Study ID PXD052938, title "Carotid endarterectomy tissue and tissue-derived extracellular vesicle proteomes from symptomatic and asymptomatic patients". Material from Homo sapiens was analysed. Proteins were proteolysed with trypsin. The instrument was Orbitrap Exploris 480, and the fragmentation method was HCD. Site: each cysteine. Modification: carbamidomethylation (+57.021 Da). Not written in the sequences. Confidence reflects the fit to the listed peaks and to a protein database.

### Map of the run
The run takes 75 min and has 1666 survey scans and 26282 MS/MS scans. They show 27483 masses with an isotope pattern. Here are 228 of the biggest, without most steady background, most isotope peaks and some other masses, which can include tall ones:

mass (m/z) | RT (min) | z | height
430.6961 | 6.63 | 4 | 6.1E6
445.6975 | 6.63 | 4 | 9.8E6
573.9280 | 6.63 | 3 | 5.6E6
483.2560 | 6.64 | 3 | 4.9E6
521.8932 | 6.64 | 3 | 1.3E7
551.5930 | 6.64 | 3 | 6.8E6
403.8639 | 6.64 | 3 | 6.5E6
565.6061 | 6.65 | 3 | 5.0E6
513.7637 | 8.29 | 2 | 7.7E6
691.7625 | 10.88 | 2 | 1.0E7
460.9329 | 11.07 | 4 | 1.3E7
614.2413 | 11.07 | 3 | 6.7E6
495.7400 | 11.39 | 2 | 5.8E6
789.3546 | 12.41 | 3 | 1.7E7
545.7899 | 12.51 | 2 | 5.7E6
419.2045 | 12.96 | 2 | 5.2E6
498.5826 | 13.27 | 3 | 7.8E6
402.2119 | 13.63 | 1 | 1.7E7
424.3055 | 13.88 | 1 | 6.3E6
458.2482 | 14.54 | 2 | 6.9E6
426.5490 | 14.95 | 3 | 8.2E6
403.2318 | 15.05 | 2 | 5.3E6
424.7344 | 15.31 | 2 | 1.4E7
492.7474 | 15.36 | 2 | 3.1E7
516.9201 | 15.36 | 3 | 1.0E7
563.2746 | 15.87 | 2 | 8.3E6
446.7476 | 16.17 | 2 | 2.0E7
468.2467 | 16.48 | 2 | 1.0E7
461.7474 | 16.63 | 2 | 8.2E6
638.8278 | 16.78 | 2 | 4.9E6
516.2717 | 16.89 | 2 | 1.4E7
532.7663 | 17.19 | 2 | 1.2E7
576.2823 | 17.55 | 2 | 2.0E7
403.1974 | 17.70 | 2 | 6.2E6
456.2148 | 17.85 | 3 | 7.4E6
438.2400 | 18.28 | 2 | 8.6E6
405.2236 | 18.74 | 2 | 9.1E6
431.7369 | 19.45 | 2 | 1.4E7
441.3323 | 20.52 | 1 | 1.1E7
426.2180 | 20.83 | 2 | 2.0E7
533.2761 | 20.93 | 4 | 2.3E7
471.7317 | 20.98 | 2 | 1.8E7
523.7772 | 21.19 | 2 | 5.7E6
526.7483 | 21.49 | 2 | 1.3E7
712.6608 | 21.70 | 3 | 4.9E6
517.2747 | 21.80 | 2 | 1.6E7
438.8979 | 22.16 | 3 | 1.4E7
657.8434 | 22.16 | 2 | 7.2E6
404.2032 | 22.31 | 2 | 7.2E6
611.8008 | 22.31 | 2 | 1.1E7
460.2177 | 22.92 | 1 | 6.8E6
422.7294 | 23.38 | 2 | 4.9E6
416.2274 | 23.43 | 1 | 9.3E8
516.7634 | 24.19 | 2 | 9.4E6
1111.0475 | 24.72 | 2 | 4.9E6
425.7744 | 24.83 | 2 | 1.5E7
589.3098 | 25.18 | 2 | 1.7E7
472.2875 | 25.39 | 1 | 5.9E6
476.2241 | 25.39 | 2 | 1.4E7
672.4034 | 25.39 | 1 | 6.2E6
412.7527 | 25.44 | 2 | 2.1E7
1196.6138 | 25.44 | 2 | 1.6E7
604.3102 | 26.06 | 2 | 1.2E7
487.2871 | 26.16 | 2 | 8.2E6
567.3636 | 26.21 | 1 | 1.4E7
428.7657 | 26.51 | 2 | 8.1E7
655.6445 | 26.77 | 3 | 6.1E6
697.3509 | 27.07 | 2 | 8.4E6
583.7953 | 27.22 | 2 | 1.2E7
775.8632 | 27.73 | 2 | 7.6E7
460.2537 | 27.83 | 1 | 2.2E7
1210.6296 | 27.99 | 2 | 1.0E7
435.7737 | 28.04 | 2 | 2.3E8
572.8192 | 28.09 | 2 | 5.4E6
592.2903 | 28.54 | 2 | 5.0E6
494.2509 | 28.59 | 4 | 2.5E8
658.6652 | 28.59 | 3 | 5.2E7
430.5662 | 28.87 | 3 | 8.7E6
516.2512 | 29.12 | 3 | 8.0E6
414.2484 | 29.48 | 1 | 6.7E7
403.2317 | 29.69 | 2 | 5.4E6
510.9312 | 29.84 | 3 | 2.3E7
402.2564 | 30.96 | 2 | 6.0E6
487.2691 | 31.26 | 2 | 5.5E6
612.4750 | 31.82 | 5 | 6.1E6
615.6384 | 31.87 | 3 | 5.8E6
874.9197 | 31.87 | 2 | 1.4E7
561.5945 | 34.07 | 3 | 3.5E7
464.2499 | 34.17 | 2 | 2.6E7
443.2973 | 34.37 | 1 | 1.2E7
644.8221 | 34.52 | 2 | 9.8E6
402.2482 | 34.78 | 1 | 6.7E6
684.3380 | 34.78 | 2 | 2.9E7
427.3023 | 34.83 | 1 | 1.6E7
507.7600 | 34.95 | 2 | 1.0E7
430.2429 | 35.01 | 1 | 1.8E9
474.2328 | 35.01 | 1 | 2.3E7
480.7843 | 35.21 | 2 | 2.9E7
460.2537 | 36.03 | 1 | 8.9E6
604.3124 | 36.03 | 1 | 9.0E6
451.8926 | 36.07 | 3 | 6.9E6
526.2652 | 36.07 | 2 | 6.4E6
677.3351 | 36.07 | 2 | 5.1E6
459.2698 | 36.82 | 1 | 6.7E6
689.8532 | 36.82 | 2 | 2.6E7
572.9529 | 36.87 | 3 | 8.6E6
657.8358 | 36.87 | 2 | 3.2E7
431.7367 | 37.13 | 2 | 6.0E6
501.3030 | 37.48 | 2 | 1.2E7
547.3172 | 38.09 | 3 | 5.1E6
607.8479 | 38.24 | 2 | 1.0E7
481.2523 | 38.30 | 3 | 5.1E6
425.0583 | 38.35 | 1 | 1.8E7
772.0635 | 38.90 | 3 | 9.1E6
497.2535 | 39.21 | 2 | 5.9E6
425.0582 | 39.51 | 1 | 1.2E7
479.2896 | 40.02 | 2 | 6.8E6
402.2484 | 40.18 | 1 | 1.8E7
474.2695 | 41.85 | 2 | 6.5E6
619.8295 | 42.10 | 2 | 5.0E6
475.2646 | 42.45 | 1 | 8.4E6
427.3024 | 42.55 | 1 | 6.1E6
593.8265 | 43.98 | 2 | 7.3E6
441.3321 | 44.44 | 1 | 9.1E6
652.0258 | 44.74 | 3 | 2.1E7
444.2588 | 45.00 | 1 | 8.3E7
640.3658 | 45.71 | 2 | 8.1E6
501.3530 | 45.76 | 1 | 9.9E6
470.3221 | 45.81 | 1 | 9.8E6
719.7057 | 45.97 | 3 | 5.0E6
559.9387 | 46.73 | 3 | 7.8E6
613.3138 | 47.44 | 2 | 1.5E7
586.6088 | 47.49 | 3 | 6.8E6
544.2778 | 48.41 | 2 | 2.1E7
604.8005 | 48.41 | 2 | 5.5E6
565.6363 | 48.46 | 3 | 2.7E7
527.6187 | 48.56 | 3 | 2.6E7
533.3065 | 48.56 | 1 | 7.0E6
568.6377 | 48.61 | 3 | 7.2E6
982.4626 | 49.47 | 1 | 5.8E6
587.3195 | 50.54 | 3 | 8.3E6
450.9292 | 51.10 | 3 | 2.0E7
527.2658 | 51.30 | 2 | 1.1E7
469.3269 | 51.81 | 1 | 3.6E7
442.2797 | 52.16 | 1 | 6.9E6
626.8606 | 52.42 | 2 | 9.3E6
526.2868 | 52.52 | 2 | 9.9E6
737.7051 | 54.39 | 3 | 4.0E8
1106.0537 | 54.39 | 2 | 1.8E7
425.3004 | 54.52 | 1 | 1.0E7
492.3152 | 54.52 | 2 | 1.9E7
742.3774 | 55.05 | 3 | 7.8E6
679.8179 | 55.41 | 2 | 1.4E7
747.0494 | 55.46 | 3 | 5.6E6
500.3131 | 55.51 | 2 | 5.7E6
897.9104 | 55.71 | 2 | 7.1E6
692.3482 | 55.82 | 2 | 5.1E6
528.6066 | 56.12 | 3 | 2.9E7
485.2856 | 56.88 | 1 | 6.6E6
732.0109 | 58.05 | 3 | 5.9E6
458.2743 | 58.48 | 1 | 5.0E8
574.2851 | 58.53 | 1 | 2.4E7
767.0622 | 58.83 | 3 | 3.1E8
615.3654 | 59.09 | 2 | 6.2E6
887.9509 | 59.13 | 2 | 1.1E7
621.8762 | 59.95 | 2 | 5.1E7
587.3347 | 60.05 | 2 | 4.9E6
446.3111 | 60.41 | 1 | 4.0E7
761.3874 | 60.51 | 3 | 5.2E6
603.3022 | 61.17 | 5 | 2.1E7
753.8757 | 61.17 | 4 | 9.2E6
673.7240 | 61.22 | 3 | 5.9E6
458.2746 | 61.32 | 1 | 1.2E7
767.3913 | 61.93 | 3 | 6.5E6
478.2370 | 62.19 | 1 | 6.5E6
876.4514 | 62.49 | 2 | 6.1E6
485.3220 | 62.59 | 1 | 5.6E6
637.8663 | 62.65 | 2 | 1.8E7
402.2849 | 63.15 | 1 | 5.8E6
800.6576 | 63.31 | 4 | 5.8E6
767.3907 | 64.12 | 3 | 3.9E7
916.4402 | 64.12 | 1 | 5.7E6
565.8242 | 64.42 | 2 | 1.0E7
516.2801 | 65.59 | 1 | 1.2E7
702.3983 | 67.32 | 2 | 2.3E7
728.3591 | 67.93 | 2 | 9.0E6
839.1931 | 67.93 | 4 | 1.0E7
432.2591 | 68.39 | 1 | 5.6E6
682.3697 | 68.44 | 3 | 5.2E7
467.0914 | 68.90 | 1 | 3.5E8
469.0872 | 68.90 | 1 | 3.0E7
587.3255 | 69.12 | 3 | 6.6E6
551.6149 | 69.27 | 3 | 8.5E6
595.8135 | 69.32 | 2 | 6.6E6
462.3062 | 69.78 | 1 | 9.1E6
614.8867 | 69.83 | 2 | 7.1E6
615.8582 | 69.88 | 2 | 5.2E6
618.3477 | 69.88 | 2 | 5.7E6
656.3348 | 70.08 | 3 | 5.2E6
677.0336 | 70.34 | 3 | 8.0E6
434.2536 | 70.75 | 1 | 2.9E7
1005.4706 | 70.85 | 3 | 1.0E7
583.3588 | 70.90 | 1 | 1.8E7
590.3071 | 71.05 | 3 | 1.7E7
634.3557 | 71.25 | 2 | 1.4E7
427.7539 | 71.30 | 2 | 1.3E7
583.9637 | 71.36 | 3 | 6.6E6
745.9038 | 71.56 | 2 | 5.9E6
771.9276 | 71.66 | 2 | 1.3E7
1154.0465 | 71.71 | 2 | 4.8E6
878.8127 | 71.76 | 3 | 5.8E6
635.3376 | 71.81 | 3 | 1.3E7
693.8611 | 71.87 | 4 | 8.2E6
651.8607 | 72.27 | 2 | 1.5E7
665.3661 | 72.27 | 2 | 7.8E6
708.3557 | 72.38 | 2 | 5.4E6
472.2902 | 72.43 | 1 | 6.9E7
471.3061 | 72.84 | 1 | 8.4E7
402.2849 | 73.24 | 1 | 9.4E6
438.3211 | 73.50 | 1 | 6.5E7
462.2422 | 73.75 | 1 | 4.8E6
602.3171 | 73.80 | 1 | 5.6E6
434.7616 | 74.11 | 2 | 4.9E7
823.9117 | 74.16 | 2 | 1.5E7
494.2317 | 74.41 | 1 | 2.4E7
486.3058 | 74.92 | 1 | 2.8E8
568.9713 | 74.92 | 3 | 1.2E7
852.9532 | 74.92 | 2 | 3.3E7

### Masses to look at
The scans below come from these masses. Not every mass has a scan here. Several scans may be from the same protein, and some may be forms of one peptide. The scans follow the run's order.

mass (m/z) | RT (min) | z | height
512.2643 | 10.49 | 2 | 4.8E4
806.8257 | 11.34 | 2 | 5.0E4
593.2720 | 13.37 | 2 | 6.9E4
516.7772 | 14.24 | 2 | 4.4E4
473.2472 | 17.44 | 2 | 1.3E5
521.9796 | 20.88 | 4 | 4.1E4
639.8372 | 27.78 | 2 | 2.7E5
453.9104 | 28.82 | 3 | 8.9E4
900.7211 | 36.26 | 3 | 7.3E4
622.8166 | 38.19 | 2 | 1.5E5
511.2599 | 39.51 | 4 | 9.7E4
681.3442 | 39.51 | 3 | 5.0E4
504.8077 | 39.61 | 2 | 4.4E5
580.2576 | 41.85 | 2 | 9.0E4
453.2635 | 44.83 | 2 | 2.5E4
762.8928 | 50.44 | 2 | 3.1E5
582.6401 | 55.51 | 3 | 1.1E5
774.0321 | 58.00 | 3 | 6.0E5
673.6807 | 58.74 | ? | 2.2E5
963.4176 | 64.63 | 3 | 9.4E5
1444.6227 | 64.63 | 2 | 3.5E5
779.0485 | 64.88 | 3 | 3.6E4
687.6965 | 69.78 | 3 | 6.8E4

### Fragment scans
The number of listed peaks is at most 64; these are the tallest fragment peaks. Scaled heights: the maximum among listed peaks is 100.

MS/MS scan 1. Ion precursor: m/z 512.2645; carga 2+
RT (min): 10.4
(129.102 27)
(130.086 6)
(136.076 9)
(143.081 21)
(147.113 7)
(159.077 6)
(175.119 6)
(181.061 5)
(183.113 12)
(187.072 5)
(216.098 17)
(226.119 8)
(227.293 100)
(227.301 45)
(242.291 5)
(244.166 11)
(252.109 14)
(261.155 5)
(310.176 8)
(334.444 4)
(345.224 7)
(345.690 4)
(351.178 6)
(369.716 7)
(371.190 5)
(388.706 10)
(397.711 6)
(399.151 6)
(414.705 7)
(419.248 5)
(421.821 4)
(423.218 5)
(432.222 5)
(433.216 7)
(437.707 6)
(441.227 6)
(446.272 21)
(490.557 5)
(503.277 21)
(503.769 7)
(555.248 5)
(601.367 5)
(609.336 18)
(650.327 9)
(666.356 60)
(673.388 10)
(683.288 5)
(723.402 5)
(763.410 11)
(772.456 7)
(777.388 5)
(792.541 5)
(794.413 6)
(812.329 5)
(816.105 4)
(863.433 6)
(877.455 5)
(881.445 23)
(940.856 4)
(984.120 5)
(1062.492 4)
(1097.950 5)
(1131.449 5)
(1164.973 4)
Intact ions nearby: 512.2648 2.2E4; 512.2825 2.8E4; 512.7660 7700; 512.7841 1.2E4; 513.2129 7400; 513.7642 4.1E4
Fragment ions:
175.12	y1
345.22	y3
446.27	y4
609.34	y5
666.36	y6
794.41	y7
397.71	y7++
881.45	y8
441.23	y8++
143.08	b2
777.39	y7-NH3
388.71	y7-H2O++
863.43	y8-H2O
432.22	y8-H2O++
136.08	imm. Y
Candidate peptides:
- AASQGYTVAR [99%]
Further peaks fit a co-eluting peptide: EGVHGGLINK (2+, m/z 512.28): y1 147.11, b2 187.07, y2 261.16, y6 601.37, b7 650.33, b8 763.41, b9 877.46

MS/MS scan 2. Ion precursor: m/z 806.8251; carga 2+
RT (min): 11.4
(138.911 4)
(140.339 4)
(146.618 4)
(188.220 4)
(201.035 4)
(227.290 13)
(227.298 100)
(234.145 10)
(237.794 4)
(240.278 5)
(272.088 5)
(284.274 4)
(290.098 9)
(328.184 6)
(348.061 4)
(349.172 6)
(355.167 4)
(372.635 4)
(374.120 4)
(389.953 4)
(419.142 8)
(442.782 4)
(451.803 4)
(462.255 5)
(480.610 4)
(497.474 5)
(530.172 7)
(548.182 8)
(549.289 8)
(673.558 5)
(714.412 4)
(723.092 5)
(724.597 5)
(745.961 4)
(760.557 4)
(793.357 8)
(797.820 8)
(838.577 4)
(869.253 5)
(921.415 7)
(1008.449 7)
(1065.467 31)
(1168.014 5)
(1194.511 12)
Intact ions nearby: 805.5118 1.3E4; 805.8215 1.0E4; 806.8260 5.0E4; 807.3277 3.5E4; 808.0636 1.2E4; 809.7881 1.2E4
Fragment ions:
234.15	y2
349.17	y3
462.26	y4
549.29	y5
793.36	y7
921.42	y8
1008.45	y9
1065.47	y10
1194.51	y11
290.10	b3
419.14	b4
548.18	b5
272.09	b3-H2O
530.17	b5-H2O
797.82	prec-H2O++
374.12	DEE internal
Candidate peptides:
- SSDEEGSQDESLDSK [99%]

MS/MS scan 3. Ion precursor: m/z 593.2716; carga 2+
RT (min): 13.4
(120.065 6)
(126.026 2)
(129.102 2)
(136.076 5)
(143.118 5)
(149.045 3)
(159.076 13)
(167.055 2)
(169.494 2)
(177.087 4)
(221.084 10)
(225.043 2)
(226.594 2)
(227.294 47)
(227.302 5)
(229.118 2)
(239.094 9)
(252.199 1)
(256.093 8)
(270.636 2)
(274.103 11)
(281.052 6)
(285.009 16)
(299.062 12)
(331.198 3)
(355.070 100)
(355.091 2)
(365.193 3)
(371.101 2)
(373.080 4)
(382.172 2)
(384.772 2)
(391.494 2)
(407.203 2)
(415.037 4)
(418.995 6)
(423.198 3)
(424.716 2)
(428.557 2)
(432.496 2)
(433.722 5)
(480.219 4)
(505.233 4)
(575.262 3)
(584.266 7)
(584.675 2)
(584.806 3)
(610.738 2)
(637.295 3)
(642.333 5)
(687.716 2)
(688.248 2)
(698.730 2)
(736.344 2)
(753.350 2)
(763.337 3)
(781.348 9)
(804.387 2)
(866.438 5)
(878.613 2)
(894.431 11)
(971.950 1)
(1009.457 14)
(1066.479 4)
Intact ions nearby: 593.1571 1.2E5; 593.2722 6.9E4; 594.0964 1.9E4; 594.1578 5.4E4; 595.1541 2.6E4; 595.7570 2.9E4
Fragment ions:
120.07	y1
177.09	y2
407.20	b3
637.30	b5
781.35	b7
894.43	b8
1009.46	b9
505.23	b9++
1066.48	b10
159.08	y2-H2O
274.10	y3-H2O
763.34	b7-H2O
382.17	b7-H2O++
753.35	a7
866.44	a8
584.27	prec-H2O++
136.08	imm. Y
Candidate peptides:
- YSRTEGSLDGT [99%]

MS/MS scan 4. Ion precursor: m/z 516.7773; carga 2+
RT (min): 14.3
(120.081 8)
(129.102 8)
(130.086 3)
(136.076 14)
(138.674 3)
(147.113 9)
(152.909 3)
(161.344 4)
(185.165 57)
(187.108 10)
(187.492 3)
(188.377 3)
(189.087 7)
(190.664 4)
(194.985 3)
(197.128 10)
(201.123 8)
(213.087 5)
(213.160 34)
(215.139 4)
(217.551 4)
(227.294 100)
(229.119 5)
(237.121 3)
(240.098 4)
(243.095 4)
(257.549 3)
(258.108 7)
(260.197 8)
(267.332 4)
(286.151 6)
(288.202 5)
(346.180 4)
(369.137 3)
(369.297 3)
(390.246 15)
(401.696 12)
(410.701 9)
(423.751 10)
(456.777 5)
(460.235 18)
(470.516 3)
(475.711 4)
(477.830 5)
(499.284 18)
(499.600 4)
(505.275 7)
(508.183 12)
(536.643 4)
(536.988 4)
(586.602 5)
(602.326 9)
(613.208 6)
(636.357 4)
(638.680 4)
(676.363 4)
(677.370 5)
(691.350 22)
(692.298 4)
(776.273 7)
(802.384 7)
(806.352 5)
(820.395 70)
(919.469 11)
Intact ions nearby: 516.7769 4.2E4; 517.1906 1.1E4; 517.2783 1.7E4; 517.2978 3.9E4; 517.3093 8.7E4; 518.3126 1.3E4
Fragment ions:
147.11	y1
390.25	y3
505.28	y4
691.35	y5
346.18	y5++
820.40	y6
410.70	y6++
919.47	y7
460.24	y7++
213.16	b2
129.10	y1-H2O
130.09	y1-NH3
802.38	y6-H2O
401.70	y6-H2O++
185.17	a2
201.12	VE-CO internal
229.12	VE internal
Candidate peptides:
- IVEWDSRK [99%]

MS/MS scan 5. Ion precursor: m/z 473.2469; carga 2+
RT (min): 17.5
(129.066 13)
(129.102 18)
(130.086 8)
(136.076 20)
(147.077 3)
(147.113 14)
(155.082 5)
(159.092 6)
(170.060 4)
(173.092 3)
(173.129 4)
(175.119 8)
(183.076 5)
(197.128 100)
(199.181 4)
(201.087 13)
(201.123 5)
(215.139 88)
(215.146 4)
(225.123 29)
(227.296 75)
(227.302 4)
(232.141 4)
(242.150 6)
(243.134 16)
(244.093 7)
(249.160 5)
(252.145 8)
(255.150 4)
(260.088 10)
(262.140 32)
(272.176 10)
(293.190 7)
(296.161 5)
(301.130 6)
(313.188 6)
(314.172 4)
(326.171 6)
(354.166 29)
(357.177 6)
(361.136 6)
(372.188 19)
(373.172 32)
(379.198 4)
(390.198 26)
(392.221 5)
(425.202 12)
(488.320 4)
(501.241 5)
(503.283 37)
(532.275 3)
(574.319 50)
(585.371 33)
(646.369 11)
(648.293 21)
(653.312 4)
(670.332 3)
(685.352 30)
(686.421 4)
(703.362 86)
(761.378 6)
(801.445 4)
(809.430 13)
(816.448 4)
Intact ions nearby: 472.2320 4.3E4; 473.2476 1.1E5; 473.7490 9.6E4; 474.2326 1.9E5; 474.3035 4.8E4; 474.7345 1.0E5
Fragment ions:
147.11	y1
262.14	y2
390.20	y3
503.28	y4
252.15	y4++
574.32	y5
703.36	y6
816.45	y7
243.13	b2
129.10	y1-H2O
130.09	y1-NH3
372.19	y3-H2O
373.17	y3-NH3
685.35	y6-H2O
225.12	b2-H2O
354.17	b3-H2O
425.20	b4-H2O
215.14	a2
173.09	EA-CO internal
183.08	EA-H2O internal
201.09	EA internal
242.15	LQ internal
244.09	QD internal
296.16	IEA-H2O internal
313.19	ALQ internal
314.17	IEA internal
357.18	LQD internal
Candidate peptides:
- EIEALQDK [99%]
Further peaks fit a co-eluting peptide: SGDTPITVR (2+, m/z 473.25): y1 175.12, b3 260.09, b4 361.14, y4 488.32, y5 585.37, y6 686.42, y7 801.45

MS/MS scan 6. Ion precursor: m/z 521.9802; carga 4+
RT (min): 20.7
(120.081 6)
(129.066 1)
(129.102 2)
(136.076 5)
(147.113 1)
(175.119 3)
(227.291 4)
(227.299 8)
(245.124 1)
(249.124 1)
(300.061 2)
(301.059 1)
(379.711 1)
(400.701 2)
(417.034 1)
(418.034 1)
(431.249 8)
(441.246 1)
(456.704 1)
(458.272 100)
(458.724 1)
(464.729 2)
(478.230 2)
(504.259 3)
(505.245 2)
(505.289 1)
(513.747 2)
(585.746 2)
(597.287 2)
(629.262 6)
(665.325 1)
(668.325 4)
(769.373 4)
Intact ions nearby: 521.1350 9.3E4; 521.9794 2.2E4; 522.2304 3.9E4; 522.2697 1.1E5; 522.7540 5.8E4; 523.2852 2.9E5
Fragment ions:
175.12	y1
456.70	y6++
585.75	y8++
629.26	y9++
665.33	b6
136.08	imm. Y
Candidate peptides:
- IIHEDGYSEEECRQ(+0.98)YR [80%]

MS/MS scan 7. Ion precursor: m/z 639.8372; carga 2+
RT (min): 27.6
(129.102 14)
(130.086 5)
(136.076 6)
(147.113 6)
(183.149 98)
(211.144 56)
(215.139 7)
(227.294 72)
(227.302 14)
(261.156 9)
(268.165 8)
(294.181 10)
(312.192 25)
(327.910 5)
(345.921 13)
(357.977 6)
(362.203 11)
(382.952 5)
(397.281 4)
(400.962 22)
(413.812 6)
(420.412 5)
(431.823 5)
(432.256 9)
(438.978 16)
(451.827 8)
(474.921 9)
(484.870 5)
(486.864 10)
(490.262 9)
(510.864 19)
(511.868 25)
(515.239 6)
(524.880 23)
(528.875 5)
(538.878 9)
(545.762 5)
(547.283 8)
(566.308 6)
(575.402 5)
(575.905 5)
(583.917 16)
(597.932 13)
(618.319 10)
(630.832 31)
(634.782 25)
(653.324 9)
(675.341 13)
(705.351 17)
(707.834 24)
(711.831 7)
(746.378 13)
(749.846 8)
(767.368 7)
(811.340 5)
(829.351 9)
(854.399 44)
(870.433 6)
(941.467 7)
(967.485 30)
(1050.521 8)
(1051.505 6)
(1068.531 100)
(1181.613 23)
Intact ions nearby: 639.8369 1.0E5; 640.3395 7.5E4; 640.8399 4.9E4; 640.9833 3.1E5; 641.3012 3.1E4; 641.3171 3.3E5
Fragment ions:
147.11	y1
261.16	y2
362.20	y3
490.26	y4
653.32	y5
767.37	y6
854.40	y7
967.49	y8
1068.53	y9
1181.61	y10
211.14	b2
312.19	b3
129.10	y1-H2O
130.09	y1-NH3
1050.52	y9-H2O
1051.51	y9-NH3
294.18	b3-H2O
183.15	a2
630.83	prec-H2O++
215.14	LT internal
136.08	imm. Y
Candidate peptides:
- PLTLSNYQTNK [99%]

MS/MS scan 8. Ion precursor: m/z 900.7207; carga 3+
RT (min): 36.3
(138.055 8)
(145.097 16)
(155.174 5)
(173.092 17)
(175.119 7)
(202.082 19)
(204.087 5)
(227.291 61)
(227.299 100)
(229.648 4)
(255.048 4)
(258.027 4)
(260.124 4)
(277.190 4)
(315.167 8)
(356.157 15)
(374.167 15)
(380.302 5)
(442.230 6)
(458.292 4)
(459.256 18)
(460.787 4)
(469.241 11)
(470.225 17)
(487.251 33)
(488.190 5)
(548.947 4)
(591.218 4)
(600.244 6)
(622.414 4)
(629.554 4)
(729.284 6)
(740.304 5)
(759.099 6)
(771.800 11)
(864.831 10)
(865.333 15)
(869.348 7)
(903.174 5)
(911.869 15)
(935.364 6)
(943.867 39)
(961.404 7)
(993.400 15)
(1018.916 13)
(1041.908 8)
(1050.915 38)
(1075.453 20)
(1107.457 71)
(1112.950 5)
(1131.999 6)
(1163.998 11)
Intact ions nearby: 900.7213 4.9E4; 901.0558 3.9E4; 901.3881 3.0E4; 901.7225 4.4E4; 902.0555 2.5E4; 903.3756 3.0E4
Fragment ions:
175.12	y1
600.24	y4
729.28	y5
771.80	y12++
864.83	y14++
943.87	y16++
993.40	y17++
1050.92	y18++
1107.46	y19++
1164.00	y20++
173.09	b2
260.12	b3
374.17	b4
487.25	b5
911.87	y16-CH4SO++
961.40	y17-CH4SO++
1018.92	y18-CH4SO++
1041.91	y18-H2O++
1075.45	y19-CH4SO++
1132.00	y20-CH4SO++
356.16	b4-H2O
469.24	b5-H2O
470.23	b5-NH3
145.10	a2
459.26	a5
202.08	SN internal
315.17	SNI internal
865.33	y14++ M+1
Candidate peptides:
- TASNIIDVSAADSQGM(+15.99)EQHEYM(+15.99)DR [99%]

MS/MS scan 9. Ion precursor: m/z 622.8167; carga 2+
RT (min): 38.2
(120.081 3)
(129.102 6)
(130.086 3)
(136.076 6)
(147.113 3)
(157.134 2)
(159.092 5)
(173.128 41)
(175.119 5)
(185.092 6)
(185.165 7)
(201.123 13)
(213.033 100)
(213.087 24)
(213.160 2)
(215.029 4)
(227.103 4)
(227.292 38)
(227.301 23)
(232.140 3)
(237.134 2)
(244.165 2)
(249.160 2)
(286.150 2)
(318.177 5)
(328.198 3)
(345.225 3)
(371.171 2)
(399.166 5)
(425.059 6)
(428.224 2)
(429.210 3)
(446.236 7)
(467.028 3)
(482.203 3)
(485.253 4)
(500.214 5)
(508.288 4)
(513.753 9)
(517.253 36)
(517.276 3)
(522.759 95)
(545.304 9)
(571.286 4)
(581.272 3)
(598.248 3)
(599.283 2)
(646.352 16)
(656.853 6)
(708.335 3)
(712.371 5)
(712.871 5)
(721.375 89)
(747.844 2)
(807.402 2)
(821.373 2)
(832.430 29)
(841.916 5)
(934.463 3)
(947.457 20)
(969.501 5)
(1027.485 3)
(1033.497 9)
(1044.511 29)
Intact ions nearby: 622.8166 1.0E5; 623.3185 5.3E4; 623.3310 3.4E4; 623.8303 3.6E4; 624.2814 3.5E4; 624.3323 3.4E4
Fragment ions:
147.11	y1
318.18	y3
446.24	y4
545.30	y5
646.35	y6
832.43	y7
947.46	y8
1044.51	y9
522.76	y9++
201.12	b2
599.28	b5
129.10	y1-H2O
130.09	y1-NH3
428.22	y4-H2O
429.21	y4-NH3
1027.49	y9-NH3
513.75	y9-H2O++
581.27	b5-H2O
173.13	a2
571.29	a5
399.17	PDW internal
500.21	PDWT internal
159.09	imm. W
Candidate peptides:
- SLPDWTVQNGK [99%]

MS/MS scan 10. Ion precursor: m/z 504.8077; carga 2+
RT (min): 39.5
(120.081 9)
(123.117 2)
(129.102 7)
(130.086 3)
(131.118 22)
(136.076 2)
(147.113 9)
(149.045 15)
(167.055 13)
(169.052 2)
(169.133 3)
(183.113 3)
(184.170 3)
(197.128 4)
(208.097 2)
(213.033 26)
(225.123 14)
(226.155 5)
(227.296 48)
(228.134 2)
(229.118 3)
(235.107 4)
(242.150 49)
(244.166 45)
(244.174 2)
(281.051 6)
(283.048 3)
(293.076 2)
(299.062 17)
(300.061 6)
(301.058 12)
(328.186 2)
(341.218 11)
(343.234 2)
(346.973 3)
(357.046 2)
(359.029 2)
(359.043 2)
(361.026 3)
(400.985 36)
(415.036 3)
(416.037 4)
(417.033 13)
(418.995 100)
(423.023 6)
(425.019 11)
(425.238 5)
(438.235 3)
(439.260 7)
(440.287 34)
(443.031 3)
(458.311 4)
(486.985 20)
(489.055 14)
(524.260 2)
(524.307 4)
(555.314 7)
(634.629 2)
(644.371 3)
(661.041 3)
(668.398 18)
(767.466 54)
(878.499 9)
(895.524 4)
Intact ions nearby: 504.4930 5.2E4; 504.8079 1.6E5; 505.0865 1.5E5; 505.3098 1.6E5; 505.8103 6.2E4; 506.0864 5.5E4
Fragment ions:
147.11	y1
244.17	y2
343.23	y3
440.29	y4
555.31	y5
668.40	y6
767.47	y7
895.52	y8
242.15	b2
341.22	b3
129.10	y1-H2O
130.09	y1-NH3
226.16	y2-H2O
878.50	y8-NH3
439.26	y8-H2O++
225.12	b2-NH3
328.19	VLD internal
425.24	VLDP internal
Candidate peptides:
- LQVLDPVPK [99%]

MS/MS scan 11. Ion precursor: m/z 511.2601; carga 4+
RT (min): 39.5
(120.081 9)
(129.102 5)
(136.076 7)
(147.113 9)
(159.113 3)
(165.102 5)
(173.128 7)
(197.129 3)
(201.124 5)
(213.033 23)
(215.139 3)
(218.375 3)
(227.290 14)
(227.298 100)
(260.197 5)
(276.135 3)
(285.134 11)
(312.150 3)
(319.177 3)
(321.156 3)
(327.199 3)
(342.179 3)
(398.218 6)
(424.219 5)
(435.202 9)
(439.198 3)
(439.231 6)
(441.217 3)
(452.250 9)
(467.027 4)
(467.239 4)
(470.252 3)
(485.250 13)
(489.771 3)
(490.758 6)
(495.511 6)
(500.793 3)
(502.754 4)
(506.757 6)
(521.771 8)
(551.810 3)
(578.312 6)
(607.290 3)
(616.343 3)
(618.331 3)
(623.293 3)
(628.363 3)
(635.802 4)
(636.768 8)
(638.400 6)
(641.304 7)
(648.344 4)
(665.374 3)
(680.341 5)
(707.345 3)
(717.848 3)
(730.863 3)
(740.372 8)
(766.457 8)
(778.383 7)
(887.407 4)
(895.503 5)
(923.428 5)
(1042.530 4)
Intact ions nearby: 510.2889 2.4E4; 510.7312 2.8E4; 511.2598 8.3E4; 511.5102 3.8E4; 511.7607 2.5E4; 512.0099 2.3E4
Fragment ions:
147.11	y1
260.20	y2
638.40	y5
766.46	y7
895.50	y8
1042.53	y9
521.77	y9++
578.31	y10++
680.34	y12++
730.86	y13++
285.13	b2
398.22	b3
485.25	b4
342.18	b6++
740.37	b7
887.41	b8
129.10	y1-H2O
489.77	y9-CH4SO++
648.34	y12-CH4SO++
467.24	b4-H2O
435.20	b8-H2O++
506.76	prec-H2O++++
120.08	imm. F
Candidate peptides:
- FHISPTGM(+15.99)IM(+15.99)EGAQLHIK [99%]

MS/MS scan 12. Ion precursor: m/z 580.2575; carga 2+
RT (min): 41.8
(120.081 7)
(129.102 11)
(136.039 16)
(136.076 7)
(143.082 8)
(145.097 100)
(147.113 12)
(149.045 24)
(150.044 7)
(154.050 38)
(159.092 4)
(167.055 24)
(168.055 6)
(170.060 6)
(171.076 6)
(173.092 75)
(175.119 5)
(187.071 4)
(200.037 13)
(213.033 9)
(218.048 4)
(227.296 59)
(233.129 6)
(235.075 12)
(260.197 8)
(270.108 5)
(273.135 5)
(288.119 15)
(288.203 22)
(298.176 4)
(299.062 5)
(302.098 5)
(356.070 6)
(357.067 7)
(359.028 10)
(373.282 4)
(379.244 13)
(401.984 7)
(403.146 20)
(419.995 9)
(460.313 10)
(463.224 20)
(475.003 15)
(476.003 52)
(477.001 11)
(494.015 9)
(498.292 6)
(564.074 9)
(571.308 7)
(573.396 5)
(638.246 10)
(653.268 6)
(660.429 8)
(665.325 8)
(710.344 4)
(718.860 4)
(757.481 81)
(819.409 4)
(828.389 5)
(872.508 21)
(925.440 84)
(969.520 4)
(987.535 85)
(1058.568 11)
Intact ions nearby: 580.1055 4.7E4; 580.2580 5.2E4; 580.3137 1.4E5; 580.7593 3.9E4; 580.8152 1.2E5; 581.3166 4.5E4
Fragment ions:
175.12	y1
288.20	y2
665.33	y5
828.39	y6
925.44	y7
463.22	y7++
235.08	b2
171.08	b2-CH4SO
120.08	imm. F
136.08	imm. Y
Candidate peptides:
- SM(+15.99)PYDFDIR [99%]

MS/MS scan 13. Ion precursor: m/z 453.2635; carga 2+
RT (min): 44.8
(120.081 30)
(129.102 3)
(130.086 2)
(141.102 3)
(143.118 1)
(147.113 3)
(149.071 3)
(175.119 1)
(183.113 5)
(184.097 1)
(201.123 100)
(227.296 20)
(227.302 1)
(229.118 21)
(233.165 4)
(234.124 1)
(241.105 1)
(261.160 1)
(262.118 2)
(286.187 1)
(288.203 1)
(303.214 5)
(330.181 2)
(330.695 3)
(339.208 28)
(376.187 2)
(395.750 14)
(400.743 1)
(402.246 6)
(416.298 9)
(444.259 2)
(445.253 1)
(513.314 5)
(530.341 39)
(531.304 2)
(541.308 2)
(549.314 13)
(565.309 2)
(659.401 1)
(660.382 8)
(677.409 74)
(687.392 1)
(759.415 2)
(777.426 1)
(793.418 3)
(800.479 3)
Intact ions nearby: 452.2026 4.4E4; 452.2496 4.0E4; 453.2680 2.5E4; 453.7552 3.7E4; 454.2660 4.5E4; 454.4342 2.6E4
Fragment ions:
147.11	y1
303.21	y2
416.30	y3
530.34	y4
677.41	y5
339.21	y5++
395.75	y6++
229.12	b2
376.19	b3
759.42	b6
129.10	y1-H2O
130.09	y1-NH3
286.19	y2-NH3
513.31	y4-NH3
660.38	y5-NH3
330.70	y5-NH3++
201.12	a2
444.26	prec-H2O++
233.17	LF-CO internal
234.12	FN-CO internal
261.16	LF internal
262.12	FN internal
531.30	FNIR internal
120.08	imm. F
Candidate peptides:
- DLFNIRK [99%]

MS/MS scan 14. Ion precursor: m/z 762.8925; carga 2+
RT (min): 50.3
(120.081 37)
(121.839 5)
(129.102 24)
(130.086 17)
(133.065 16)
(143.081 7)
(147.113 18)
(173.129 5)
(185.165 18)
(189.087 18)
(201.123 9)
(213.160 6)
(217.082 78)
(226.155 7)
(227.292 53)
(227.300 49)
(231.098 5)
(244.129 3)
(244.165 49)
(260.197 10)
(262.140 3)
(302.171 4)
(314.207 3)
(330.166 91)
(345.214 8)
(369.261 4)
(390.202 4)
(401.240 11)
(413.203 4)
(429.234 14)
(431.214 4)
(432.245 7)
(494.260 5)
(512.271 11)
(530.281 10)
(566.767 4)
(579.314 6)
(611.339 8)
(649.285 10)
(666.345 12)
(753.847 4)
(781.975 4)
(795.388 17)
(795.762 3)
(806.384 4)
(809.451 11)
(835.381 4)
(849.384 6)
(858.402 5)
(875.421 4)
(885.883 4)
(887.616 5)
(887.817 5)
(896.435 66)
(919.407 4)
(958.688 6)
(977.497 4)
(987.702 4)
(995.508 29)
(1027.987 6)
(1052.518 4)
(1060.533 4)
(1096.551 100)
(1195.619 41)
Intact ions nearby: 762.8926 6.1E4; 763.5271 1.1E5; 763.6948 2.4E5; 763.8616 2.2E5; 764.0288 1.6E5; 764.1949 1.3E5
Fragment ions:
147.11	y1
244.17	y2
345.21	y3
432.25	y4
579.31	y5
666.35	y6
795.39	y7
896.44	y8
995.51	y9
1096.55	y10
1195.62	y11
217.08	b2
330.17	b3
429.23	b4
530.28	b5
129.10	y1-H2O
130.09	y1-NH3
226.16	y2-H2O
977.50	y9-H2O
512.27	b5-H2O
611.34	b6-H2O
189.09	a2
302.17	a3
401.24	a4
173.13	VT-CO internal
185.17	LV-CO internal
201.12	VT internal
213.16	LV internal
231.10	TE internal
314.21	LVT internal
431.21	TVTE internal
120.08	imm. F
Candidate peptides:
- SELVTVTESFSTPK [99%]

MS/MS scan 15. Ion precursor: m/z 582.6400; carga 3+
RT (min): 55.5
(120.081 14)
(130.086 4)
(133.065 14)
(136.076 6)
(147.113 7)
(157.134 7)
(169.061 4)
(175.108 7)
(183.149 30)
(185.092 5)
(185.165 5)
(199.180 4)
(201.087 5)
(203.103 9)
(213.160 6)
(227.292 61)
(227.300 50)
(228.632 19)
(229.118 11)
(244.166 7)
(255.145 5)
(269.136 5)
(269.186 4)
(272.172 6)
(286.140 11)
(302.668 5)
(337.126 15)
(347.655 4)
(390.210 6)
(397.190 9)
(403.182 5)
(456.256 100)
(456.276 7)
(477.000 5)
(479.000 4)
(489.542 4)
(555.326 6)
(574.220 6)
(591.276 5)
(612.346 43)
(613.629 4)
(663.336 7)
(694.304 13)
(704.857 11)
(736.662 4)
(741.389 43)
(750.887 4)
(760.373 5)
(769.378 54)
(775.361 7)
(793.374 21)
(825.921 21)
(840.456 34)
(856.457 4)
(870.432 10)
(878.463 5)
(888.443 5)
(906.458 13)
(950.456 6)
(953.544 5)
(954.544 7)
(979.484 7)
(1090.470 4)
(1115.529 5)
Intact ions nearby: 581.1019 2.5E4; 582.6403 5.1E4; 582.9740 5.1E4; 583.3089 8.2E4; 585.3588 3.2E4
Fragment ions:
272.17	y2
456.26	y4
228.63	y4++
555.33	y5
612.35	y6
741.39	y7
840.46	y8
953.54	y9
203.10	b2
403.18	b4
694.30	b6
793.37	b7
906.46	b8
255.15	y2-NH3
185.09	b2-H2O
775.36	b7-H2O
888.44	b8-H2O
175.11	a2
878.46	a8
185.17	VL-CO internal
201.09	AE internal
213.16	VL internal
229.12	VE internal
286.14	VEG internal
136.08	imm. Y
Candidate peptides:
- TTAEYQVLVEGVPSPR [99%]

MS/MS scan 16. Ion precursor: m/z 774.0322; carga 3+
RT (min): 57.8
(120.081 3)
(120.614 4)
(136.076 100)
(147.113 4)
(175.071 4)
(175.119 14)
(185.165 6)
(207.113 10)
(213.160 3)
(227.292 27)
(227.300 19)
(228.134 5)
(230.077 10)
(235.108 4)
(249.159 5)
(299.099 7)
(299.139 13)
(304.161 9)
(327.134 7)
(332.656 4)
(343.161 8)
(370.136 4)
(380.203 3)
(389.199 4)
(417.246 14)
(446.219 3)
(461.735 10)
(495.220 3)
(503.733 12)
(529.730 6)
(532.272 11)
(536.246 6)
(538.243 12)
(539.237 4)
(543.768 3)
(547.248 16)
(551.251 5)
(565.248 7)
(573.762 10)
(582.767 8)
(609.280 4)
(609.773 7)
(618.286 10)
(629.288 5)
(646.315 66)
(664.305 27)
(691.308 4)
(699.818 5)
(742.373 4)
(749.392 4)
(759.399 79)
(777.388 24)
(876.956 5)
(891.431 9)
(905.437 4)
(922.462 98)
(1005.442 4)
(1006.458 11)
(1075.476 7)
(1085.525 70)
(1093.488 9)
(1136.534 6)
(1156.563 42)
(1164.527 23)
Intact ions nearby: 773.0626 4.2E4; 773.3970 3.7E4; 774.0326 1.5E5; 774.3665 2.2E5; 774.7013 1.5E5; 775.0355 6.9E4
Fragment ions:
175.12	y1
304.16	y2
417.25	y3
532.27	y4
646.32	y5
759.40	y6
380.20	y6++
922.46	y7
461.74	y7++
1085.53	y8
1156.56	y9
536.25	b4
664.31	b5
332.66	b5++
777.39	b6
389.20	b6++
891.43	b7
446.22	b7++
1006.46	b8
503.73	b8++
1093.49	b9
547.25	b9++
1164.53	b10
582.77	b10++
618.29	b11++
699.82	b12++
629.29	y5-NH3
742.37	y6-NH3
905.44	y7-NH3
495.22	b8-NH3++
1075.48	b9-H2O
538.24	b9-H2O++
573.76	b10-H2O++
609.28	b11-H2O++
609.77	b11-NH3++
691.31	b12-NH3++
749.39	a6
1136.53	a10
207.11	AY-CO internal
228.13	LN internal
230.08	ND internal
235.11	AY internal
299.14	YY-CO internal
327.13	YY internal
343.16	LND internal
136.08	imm. Y
Candidate peptides:
- SREYQLNDSAAYYLNDLER [99%]

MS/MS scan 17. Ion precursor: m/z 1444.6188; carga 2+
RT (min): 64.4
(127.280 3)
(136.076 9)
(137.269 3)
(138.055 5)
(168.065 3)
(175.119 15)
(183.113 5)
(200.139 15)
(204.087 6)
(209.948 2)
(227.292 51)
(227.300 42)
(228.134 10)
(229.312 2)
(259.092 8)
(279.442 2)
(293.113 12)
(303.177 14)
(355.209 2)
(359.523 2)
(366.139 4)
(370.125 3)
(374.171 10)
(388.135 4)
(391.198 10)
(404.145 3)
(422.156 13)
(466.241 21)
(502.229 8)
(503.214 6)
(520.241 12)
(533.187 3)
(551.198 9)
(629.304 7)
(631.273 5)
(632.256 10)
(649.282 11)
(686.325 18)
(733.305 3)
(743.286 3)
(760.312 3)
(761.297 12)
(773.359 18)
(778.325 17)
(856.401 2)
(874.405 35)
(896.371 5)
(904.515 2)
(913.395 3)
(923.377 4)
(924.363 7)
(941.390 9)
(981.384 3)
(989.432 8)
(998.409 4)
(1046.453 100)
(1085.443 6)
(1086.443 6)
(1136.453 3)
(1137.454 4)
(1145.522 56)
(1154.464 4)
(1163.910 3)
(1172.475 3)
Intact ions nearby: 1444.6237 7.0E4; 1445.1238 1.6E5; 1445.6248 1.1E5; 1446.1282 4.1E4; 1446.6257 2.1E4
Fragment ions:
175.12	y1
303.18	y2
466.24	y3
629.30	y4
686.33	y5
773.36	y6
874.41	y7
989.43	y8
1046.45	y9
1145.52	y10
228.13	b2
391.20	b3
520.24	b4
649.28	b5
778.33	b6
941.39	b7
998.41	b8
1085.44	b9
1172.48	b10
856.40	y7-H2O
374.17	b3-NH3
502.23	b4-H2O
503.21	b4-NH3
631.27	b5-H2O
632.26	b5-NH3
760.31	b6-H2O
761.30	b6-NH3
923.38	b7-H2O
924.36	b7-NH3
981.38	b8-NH3
1154.46	b10-H2O
200.14	a2
913.40	a7
259.09	EE internal
293.11	YE internal
370.13	EEE-H2O internal
388.14	EEE internal
404.15	YEE-H2O internal
422.16	YEE internal
551.20	YEEE internal
136.08	imm. Y
1086.44	b9 M+1
Candidate peptides:
- QVYEEEYGSSLEDDVVGDTSGYYQR [99%]

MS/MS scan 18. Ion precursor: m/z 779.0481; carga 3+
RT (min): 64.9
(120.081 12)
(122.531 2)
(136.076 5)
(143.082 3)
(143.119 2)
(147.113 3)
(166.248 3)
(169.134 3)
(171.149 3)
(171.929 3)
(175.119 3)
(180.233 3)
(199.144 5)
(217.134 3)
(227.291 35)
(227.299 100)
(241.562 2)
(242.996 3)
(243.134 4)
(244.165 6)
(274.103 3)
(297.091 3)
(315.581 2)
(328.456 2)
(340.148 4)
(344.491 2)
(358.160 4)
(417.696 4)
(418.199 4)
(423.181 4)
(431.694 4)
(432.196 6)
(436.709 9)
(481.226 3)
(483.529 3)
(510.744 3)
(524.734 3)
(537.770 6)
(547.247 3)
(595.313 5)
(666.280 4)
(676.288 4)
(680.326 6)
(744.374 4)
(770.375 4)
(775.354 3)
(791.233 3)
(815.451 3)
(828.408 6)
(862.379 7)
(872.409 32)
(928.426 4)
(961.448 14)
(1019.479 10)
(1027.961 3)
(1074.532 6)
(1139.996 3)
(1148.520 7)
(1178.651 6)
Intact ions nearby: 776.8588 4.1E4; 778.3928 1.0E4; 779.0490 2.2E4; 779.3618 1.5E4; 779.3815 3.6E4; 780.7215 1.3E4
Fragment ions:
175.12	y1
418.20	y3
547.25	y4
676.29	y5
775.35	y6
872.41	y7
436.71	y7++
1019.48	y8
1148.52	y9
358.16	b6++
862.38	b7
431.69	b7++
961.45	b8
481.23	b8++
1074.53	b9
537.77	b9++
423.18	b7-NH3++
120.08	imm. F
Candidate peptides:
- NSRDQNFVILEFPVEEQDR [99%]

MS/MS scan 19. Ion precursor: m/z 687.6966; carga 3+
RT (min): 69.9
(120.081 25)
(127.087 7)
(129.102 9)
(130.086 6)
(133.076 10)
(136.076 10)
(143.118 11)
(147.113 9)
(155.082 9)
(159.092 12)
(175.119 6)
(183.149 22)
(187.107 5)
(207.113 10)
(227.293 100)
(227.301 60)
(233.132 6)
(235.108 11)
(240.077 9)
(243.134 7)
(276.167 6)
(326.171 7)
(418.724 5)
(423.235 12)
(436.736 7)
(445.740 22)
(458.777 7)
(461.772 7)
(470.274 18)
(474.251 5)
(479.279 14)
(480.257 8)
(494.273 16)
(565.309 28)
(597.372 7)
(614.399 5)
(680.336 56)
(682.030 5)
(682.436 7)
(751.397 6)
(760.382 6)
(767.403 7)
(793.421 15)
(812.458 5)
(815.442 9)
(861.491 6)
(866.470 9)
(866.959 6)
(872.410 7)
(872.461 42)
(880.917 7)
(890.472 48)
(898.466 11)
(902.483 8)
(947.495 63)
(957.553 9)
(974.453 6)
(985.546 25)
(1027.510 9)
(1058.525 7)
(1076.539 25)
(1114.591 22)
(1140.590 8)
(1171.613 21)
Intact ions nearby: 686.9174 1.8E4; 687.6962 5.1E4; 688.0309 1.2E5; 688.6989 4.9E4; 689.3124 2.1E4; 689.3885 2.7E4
Fragment ions:
175.12	y1
985.55	y9
1114.59	y10
1171.61	y11
890.47	b8
445.74	b8++
947.50	b9
474.25	b9++
1076.54	b10
872.46	b8-H2O
436.74	b8-H2O++
1058.53	b10-H2O
682.03	prec-NH3+++
120.08	imm. F
Candidate peptides:
- MEVKAALFGEAAPQVKSER [60%]
Further peaks fit a co-eluting peptide: EHIVDLEM(+15.99)LTVSSIGTFR (3+, m/z 688.36): y3 423.24, y4 480.26, y7 767.40, y8 866.47

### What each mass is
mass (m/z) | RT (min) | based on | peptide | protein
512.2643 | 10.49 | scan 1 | AASQGYTVAR | SEL1L
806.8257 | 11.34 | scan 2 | SSDEEGSQDESLDSK | SEL1L
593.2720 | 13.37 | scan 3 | YSRTEGSLDGT | PECAM1
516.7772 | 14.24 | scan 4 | IVEWDSRK | CD48
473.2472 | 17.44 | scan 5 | EIEALQDK | SULF1
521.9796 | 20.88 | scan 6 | IIHEDGYSEEECRQ(+0.98)YR (uncertain) | GNAI2, if the peptide is right
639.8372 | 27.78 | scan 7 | PLTLSNYQTNK | CSTB
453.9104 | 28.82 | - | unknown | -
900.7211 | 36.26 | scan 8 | TASNIIDVSAADSQGM(+15.99)EQHEYM(+15.99)DR | LAMTOR1
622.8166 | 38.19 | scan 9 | SLPDWTVQNGK | PECAM1
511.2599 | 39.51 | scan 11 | FHISPTGM(+15.99)IM(+15.99)EGAQLHIK | PECAM1
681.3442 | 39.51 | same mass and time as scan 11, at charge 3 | FHISPTGM(+15.99)IM(+15.99)EGAQLHIK | PECAM1
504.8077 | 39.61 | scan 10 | LQVLDPVPK | CD48
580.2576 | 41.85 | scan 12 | SM(+15.99)PYDFDIR | SULF1
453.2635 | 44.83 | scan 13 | DLFNIRK | ANXA5
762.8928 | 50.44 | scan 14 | SELVTVTESFSTPK | PECAM1
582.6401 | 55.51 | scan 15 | TTAEYQVLVEGVPSPR | PECAM1
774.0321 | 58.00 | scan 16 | SREYQLNDSAAYYLNDLER | GNAI2
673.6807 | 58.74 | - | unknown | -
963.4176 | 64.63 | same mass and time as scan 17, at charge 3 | QVYEEEYGSSLEDDVVGDTSGYYQR | ANXA5
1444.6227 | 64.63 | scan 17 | QVYEEEYGSSLEDDVVGDTSGYYQR | ANXA5
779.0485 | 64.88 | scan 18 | NSRDQNFVILEFPVEEQDR | PECAM1
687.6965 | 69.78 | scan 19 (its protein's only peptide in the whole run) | MEVKAALFGEAAPQVKSER (uncertain) | CCDC120, if the peptide is right (rests on one peptide)

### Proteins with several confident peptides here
- Scans 1 and 2: 2 peptides of Protein sel-1 homolog 1 (SEL1L, Q9UBV2). These scans cover residues 22-36 and 621-630 of its 794 residues.
- Scans 3, 9, 11, 14, 15 and 18: 6 peptides of Platelet endothelial cell adhesion molecule (PECAM1, P16284). These scans cover residues 41-51, 119-134, 182-200, 224-255 and 728-738 of its 738 residues.
- Scans 4 and 10: 2 peptides of CD48 antigen (CD48, P09326). These scans cover residues 66-73 and 125-133 of its 243 residues.
- Scans 5 and 12: 2 peptides of Extracellular sulfatase Sulf-1 (SULF1, Q8IWU6). These scans cover residues 331-339 and 649-656 of its 871 residues.
- Scans 13 and 17: 2 peptides of Annexin A5 (ANXA5, P08758). These scans cover residues 127-151 and 280-286 of its 320 residues.